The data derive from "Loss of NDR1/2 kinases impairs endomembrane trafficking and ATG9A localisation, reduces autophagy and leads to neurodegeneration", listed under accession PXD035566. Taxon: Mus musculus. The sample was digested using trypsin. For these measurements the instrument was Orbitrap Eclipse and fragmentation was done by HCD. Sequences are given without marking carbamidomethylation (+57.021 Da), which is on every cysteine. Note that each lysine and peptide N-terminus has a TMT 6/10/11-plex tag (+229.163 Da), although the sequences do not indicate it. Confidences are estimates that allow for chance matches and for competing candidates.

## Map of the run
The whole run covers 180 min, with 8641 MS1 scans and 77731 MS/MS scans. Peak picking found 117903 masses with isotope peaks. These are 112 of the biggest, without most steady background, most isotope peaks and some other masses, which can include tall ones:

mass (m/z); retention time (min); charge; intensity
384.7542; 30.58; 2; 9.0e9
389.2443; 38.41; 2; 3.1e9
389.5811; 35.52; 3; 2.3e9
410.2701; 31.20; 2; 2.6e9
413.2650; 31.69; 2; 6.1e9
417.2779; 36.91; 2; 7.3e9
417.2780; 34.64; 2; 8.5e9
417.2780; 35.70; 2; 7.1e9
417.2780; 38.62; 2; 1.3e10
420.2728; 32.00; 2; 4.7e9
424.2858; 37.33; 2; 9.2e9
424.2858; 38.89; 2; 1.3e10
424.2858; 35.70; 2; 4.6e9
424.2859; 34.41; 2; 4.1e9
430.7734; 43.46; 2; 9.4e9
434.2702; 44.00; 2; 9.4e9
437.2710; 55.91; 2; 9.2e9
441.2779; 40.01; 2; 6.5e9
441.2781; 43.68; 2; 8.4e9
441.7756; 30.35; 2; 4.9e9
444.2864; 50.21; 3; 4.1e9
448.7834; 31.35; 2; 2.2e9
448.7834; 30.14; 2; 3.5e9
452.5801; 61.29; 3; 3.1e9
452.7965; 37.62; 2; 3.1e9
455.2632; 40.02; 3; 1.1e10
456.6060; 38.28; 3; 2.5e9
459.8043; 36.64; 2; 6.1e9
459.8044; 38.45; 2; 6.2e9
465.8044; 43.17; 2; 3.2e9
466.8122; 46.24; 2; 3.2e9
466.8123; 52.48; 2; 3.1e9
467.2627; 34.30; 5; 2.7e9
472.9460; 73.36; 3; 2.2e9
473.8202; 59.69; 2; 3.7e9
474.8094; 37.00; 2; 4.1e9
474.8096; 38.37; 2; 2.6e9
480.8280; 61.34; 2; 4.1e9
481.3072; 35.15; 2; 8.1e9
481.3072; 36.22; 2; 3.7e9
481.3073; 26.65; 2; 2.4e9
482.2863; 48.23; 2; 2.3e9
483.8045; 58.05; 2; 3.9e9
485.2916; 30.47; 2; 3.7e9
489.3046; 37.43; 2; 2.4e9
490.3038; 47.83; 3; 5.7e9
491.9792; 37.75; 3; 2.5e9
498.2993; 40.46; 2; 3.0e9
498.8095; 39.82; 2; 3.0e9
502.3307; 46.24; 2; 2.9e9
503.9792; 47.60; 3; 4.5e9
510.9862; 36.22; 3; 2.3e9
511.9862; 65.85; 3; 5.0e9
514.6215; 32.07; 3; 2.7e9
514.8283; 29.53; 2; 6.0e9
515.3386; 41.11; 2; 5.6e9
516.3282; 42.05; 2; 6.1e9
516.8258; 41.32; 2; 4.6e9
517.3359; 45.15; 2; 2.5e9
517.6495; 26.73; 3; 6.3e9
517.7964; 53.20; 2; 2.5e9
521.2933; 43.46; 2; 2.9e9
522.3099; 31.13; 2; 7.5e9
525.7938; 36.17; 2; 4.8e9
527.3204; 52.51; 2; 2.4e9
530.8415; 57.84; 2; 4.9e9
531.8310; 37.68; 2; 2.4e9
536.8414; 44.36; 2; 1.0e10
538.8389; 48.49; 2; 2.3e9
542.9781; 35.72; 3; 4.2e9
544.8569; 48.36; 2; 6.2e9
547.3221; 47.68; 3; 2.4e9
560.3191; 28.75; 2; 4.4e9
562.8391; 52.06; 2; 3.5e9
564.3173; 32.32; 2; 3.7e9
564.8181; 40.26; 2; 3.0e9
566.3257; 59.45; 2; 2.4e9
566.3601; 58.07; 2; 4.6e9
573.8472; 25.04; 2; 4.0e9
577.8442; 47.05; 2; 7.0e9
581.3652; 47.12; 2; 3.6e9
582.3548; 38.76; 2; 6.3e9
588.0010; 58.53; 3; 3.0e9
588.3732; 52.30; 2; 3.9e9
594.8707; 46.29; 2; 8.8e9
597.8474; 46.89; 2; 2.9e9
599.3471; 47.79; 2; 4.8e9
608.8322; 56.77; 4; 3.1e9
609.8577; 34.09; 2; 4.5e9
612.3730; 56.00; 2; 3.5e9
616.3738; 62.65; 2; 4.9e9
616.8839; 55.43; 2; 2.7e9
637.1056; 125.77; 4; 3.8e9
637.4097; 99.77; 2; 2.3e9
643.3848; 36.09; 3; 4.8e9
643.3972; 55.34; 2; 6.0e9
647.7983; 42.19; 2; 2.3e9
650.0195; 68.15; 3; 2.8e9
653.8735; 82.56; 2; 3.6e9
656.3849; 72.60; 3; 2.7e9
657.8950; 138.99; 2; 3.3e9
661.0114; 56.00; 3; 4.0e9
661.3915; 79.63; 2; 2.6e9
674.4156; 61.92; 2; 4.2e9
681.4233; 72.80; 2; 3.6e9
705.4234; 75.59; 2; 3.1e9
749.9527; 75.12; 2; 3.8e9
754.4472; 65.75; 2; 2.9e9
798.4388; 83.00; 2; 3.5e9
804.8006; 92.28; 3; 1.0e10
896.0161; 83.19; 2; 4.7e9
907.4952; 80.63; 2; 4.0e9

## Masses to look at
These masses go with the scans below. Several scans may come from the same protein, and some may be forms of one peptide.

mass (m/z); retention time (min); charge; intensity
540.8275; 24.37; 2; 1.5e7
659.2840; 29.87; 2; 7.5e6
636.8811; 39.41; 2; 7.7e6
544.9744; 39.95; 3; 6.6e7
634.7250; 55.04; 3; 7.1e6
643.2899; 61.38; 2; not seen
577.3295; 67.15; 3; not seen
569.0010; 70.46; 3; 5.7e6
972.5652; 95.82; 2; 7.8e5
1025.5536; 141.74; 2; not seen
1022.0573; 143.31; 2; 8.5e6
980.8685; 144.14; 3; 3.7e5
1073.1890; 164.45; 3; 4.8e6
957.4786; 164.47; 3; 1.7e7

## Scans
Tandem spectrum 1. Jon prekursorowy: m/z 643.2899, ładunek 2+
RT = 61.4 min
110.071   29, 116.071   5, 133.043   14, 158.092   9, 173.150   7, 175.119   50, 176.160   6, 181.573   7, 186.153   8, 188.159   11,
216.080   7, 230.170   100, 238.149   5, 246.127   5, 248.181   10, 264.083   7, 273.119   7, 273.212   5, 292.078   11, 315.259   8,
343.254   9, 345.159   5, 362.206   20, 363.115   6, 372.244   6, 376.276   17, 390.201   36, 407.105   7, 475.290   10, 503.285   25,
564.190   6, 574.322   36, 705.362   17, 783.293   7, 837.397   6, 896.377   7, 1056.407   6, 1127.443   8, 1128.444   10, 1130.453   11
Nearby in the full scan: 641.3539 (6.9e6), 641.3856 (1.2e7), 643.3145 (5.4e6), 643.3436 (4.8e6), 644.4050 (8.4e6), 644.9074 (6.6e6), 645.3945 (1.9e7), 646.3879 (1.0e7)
Putative IDs:
1. CIAMCMDR, probability 0.99
From: Mitochondrial import inner membrane translocase subunit Tim13 (Timm13, P62075)
Fragment ions:
175.119 y1
783.293 y6
896.377 y7
390.201 b1
503.285 b2
574.322 b3
705.362 b4
158.092 y1-NH3
273.119 y2-NH3
564.190 y4-NH3
362.206 a1
475.290 a2
264.083 int(MC-CO)
292.078 int(MC)
363.115 int(AMC)
407.105 int(CMD)
133.043 imm. C(cam)
230.170 cleaved tag

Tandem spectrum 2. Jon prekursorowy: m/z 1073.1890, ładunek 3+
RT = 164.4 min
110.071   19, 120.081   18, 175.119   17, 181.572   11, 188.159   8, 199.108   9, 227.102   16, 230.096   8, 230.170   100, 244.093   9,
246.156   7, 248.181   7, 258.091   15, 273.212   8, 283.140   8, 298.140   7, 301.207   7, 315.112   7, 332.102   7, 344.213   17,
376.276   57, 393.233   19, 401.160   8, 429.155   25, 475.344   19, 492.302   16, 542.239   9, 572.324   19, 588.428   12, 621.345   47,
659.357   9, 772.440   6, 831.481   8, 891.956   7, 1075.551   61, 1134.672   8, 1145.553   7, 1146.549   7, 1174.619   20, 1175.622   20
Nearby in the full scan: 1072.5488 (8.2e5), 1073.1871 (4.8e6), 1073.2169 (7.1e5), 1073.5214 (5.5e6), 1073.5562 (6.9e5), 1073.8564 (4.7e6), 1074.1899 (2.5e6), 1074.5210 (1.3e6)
Putative IDs:
1. NLDSLEEDLDFLRDQFTTTEVNM(ox)AR, probability 0.90
From: Prefoldin subunit 3 (Vbp1, P61759)
Fragment ions:
175.119 y1
246.156 y2
344.213 b1
572.324 b3
659.357 b4
772.440 b5
1145.553 b8
120.081 imm. F
230.170 cleaved tag
1146.549 b8 13C

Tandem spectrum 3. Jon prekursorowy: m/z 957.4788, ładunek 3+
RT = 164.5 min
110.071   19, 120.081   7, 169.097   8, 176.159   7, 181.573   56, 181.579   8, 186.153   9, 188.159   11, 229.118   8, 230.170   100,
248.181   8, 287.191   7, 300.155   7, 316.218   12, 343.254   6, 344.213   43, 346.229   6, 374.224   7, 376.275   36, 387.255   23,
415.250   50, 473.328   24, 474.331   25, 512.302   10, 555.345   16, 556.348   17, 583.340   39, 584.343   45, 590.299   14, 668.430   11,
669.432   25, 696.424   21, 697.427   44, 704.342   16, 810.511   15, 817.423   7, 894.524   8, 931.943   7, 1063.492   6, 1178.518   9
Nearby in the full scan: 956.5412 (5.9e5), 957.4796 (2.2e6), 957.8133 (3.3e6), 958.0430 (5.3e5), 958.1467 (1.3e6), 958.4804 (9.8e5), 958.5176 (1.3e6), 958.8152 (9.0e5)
Putative IDs:
1. GSTDNLMDDIERAVDDGVNTFK, probability 0.90
From: T-complex protein 1 subunit theta (Cct8, P42932)
Fragment ions:
376.275 y1
894.524 y6
287.191 b1
374.224 b2
590.299 b4
704.342 b5
817.423 b6
1063.492 b8
1178.518 b9
346.229 a2
120.081 imm. F
230.170 cleaved tag

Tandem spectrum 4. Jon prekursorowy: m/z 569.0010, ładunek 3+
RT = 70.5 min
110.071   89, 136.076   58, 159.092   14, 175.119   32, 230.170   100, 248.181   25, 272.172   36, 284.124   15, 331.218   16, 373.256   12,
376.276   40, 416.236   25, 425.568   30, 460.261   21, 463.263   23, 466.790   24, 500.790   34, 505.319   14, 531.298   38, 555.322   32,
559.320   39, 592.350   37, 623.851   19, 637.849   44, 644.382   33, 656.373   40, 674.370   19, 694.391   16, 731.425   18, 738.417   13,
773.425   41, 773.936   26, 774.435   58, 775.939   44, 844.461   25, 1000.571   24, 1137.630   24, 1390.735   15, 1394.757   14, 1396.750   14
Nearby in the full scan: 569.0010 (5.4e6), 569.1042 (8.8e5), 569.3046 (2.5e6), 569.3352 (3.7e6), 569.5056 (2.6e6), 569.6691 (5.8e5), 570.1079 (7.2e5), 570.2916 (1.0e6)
Putative IDs:
1. TEALEALRSEK, probability 0.99
From: Golgin subfamily A member 5 (Golga5, Q9QYE6)
Fragment ions:
376.276 y1
505.319 y2
592.350 y3
466.790 y6(2+)
331.218 b1
460.261 b2
531.298 b3
644.382 b4
773.425 b5
844.461 b6
731.425 y4-NH3
230.170 cleaved tag

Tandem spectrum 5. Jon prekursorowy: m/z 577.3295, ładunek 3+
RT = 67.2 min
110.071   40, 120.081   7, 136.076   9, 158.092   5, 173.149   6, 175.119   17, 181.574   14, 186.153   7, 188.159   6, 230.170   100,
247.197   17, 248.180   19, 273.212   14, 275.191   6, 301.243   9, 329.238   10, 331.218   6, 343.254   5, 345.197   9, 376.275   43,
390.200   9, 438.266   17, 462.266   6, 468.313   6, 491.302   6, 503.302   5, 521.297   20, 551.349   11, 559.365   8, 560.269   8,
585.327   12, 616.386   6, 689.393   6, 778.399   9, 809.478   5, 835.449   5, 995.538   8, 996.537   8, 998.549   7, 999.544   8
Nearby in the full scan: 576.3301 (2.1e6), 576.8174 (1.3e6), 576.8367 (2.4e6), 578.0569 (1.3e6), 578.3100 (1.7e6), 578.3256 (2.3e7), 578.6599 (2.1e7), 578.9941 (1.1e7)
Putative IDs:
1. VRLQEADQVLSSR, probability 0.90
From: Golgin subfamily A member 5 (Golga5, Q9QYE6)
Fragment ions:
175.119 y1
462.266 y4
689.393 y6
345.197 y6(2+)
329.238 b1
521.297 b7(2+)
585.327 b8(2+)
158.092 y1-NH3
468.313 b2-NH3
301.243 a1
230.170 cleaved tag

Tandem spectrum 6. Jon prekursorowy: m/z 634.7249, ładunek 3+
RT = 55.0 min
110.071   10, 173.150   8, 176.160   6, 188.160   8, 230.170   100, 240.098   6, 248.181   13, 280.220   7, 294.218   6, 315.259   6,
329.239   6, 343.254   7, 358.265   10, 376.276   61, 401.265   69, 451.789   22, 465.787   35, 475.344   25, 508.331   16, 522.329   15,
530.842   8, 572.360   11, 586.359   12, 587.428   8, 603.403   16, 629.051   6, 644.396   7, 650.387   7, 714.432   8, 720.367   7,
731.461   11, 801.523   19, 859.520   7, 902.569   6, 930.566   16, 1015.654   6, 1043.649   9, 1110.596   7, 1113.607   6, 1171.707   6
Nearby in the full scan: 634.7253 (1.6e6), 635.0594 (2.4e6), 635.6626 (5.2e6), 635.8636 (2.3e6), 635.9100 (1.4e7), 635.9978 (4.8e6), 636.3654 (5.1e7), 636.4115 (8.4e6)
Putative IDs:
1. KVDELQQQVK, probability 0.99
From: Golgin subfamily A member 5 (Golga5, Q9QYE6)
Fragment ions:
376.276 y1
475.344 y2
603.403 y3
731.461 y4
859.520 y5
587.428 b1
294.218 b1(2+)
801.523 b3
401.265 b3(2+)
930.566 b4
465.787 b4(2+)
1043.649 b5
522.329 b5(2+)
1171.707 b6
586.359 b6(2+)
650.387 b7(2+)
358.265 y1-H2O
714.432 y4-NH3
902.569 a4
1015.654 a5
629.051 parent-NH3(3+)
230.170 cleaved tag

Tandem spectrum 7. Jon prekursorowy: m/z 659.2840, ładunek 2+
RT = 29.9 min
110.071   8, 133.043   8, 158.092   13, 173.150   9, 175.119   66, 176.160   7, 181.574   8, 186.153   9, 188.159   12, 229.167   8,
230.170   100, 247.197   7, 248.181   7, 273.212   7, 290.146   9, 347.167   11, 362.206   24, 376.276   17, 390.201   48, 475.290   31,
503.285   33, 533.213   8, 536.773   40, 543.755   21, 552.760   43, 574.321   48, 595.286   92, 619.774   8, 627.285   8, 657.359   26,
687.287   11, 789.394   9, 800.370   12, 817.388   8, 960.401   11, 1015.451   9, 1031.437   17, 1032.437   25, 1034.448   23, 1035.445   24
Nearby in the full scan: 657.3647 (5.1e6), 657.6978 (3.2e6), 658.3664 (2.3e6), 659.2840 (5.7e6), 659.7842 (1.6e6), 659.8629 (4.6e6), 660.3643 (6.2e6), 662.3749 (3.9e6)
Compared with scan 1, the neutral mass is about 31.99 Da heavier. Recurring here: scan 1's b1, b2, b3 and y1.
Putative IDs:
1. CIAM(ox)CM(ox)DR, probability 0.99
From: Mitochondrial import inner membrane translocase subunit Tim13 (Timm13, P62075)
Fragment ions:
175.119 y1
290.146 y2
390.201 b1
503.285 b2
574.321 b3
158.092 y1-NH3
533.213 y4-CH4SO
657.359 b4-CH4SO
817.388 b5-CH4SO
362.206 a1
475.290 a2
627.285 parent-CH4SO(2+)
133.043 imm. C(cam)
230.170 cleaved tag

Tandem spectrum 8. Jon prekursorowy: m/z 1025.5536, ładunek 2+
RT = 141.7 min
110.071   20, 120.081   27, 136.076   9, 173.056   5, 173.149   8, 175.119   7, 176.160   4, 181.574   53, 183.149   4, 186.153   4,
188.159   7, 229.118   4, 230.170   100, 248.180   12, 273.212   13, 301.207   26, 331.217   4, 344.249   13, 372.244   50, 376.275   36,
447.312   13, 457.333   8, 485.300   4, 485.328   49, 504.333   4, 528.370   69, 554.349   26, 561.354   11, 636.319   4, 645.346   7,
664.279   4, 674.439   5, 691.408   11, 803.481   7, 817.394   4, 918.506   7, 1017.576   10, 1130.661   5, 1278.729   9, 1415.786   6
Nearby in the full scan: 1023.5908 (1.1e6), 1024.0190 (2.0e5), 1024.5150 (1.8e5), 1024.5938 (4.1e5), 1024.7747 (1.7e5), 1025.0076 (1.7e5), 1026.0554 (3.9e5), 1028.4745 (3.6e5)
Putative IDs: no peptide assigned

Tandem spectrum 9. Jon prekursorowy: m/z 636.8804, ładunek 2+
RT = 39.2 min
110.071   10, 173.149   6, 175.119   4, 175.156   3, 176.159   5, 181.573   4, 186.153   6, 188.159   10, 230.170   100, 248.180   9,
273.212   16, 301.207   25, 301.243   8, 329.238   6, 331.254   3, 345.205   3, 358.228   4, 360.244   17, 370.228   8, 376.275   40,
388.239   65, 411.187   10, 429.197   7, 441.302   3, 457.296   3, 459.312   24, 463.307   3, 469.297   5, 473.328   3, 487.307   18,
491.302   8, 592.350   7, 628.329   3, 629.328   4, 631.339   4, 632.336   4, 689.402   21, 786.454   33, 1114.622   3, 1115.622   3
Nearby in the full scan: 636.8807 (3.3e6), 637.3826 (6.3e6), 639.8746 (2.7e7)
Putative IDs:
1. ASVPPTDK, probability 0.99
From: Prefoldin subunit 3 (Vbp1, P61759)
Fragment ions:
376.275 y1
491.302 y2
592.350 y3
689.402 y4
345.205 y4(2+)
786.454 y5
301.207 b1
388.239 b2
487.307 b3
370.228 b2-H2O
469.297 b3-H2O
273.212 a1
360.244 a2
459.312 a3
411.187 int(PPTD)
230.170 cleaved tag

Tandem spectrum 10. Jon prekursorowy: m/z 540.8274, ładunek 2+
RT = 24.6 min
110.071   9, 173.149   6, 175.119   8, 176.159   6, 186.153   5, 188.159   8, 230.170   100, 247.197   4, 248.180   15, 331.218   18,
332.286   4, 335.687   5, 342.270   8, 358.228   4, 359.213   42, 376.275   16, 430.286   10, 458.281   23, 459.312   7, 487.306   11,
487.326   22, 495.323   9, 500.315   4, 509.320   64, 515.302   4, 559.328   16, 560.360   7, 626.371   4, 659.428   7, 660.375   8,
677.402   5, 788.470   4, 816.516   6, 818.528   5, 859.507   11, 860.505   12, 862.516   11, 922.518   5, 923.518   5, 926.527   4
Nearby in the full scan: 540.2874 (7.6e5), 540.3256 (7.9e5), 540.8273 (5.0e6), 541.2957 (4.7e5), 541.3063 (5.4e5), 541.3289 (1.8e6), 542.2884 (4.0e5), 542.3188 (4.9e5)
Putative IDs:
1. QHVAQIR, probability 0.70
2. QVHQALR, probability 0.20
From: Bridge-like lipid transfer protein family member 2 (Bltp2, Q5SYL3), if the peptide is right
Fragment ions, assuming the first:
175.119 y1
487.306 y4
358.228 b1
110.071 imm. H
230.170 cleaved tag

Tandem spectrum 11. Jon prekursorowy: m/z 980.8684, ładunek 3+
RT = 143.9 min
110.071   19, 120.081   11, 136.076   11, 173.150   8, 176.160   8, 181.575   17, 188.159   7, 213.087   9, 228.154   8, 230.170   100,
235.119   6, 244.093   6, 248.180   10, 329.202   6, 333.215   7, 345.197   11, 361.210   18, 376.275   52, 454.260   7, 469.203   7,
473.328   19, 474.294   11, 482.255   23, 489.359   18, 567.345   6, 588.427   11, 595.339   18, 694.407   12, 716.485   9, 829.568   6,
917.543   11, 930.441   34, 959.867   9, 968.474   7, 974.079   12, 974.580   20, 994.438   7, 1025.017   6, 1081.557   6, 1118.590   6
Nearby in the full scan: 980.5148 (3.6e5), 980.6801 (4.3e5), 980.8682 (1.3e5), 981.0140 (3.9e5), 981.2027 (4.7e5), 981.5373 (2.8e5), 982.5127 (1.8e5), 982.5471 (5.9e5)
Putative IDs:
1. MLM(ox)EEDPEKYEELLQVIK, probability 0.90
From: NADPH-dependent 3-demethoxyubiquinone 3-hydroxylase, mitochondrial (Coq7, P97478)
Fragment ions:
376.275 y1
489.359 y2
588.427 y3
716.485 y4
829.568 y5
974.079 y12(2+)
361.210 b1
474.294 b2
994.438 b6
930.441 b6-CH4SO
333.215 a1
136.076 imm. Y
230.170 cleaved tag
974.580 y12(2+) 13C

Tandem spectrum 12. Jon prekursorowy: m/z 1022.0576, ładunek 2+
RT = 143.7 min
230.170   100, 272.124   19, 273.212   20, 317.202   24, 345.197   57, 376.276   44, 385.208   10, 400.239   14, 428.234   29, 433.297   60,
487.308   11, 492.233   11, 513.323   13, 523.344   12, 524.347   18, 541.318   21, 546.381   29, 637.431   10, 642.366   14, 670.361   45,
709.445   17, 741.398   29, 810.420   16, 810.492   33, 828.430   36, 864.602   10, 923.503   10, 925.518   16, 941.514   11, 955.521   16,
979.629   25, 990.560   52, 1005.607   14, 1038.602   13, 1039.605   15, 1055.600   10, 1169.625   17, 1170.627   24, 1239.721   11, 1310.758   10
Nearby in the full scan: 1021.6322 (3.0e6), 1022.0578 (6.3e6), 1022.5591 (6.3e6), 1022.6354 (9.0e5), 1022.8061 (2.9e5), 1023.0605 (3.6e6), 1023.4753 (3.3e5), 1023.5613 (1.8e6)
Putative IDs:
1. DM(ox)LEASILDTYLGK, probability 0.99
From: T-complex protein 1 subunit theta (Cct8, P42932)
Fragment ions:
376.276 y1
433.297 y2
546.381 y3
709.445 y4
810.492 y5
925.518 y6
1038.602 y7
345.197 b1
492.233 b2
428.234 b2-CH4SO
541.318 b3-CH4SO
670.361 b4-CH4SO
741.398 b5-CH4SO
828.430 b6-CH4SO
941.514 b7-CH4SO
1169.625 b9-CH4SO
317.202 a1
230.170 cleaved tag
1039.605 y7 13C
1170.627 b9-CH4SO 13C

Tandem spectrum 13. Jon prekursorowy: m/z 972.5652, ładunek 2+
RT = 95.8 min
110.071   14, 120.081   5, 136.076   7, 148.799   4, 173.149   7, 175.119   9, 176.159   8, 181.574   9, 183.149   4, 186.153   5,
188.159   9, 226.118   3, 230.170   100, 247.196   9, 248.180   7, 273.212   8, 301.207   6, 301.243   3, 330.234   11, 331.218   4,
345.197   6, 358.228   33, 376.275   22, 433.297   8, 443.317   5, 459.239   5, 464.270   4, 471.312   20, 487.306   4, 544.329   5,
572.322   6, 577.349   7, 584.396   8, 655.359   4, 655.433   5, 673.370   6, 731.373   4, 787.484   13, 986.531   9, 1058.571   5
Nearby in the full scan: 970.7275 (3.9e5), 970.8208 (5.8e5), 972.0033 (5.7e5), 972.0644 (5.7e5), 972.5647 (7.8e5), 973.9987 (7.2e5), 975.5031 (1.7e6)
Putative IDs:
1. QLIATDDAVPLGSGK as its M+1 isotope, probability 0.99
From: Bridge-like lipid transfer protein family member 2 (Bltp2, Q5SYL3)
Fragment ions:
376.275 y1
433.297 y2
577.349 y4
787.484 y6
358.228 b1
471.312 b2
584.396 b3
655.433 b4
986.531 b7
330.234 a1
443.317 a2
230.170 cleaved tag

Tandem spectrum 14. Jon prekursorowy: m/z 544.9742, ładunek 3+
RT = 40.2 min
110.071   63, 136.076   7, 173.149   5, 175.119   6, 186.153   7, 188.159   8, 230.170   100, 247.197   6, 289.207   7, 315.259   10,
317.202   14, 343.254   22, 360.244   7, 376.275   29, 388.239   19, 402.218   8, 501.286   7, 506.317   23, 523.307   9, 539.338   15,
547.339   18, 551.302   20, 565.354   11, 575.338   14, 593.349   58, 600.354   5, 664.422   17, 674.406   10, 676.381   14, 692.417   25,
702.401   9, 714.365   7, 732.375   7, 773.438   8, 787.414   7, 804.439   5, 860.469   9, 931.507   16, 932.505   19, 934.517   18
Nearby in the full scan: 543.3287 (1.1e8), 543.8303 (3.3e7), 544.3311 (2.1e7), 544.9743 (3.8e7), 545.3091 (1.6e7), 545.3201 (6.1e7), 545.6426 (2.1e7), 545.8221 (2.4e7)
Putative IDs:
1. LYSVHQEGNK, probability 0.99
From: T-complex protein 1 subunit theta (Cct8, P42932)
Fragment ions:
376.275 y1
547.339 y3
676.381 y4
804.439 y5
343.254 b1
506.317 b2
593.349 b3
692.417 b4
787.414 y5-NH3
575.338 b3-H2O
674.406 b4-H2O
315.259 a1
565.354 a3
664.422 a4
110.071 imm. H
136.076 imm. Y
230.170 cleaved tag

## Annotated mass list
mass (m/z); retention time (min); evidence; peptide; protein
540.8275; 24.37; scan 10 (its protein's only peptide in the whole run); QHVAQIR (uncertain); Bltp2, if the peptide is right (rests on one peptide)
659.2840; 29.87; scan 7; CIAM(ox)CM(ox)DR; Timm13
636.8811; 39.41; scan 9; ASVPPTDK; Vbp1
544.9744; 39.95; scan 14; LYSVHQEGNK; Cct8
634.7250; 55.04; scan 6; KVDELQQQVK; Golga5
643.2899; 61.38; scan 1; CIAMCMDR; Timm13
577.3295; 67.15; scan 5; VRLQEADQVLSSR; Golga5
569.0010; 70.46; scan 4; TEALEALRSEK; Golga5
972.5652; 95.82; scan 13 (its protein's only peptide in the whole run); QLIATDDAVPLGSGK as its M+1 isotope; Bltp2 (rests on one peptide)
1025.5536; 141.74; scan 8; unassigned; -
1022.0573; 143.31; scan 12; DM(ox)LEASILDTYLGK; Cct8
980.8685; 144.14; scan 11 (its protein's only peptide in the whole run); MLM(ox)EEDPEKYEELLQVIK; Coq7 (rests on one peptide)
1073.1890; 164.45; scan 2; NLDSLEEDLDFLRDQFTTTEVNM(ox)AR; Vbp1
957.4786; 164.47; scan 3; GSTDNLMDDIERAVDDGVNTFK; Cct8

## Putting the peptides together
- Scans 2 and 9: 2 peptides of Prefoldin subunit 3 (Vbp1, P61759). These scans cover residues 114-121 and 153-177 of its 196 residues.
- Scans 3, 12 and 14: 3 peptides of T-complex protein 1 subunit theta (Cct8, P42932). These scans cover residues 379-400, 467-476 and 491-504 of its 548 residues.
- Scans 4, 5 and 6: 3 peptides of Golgin subfamily A member 5 (Golga5, Q9QYE6). These scans cover residues 304-327 and 404-413 of its 729 residues.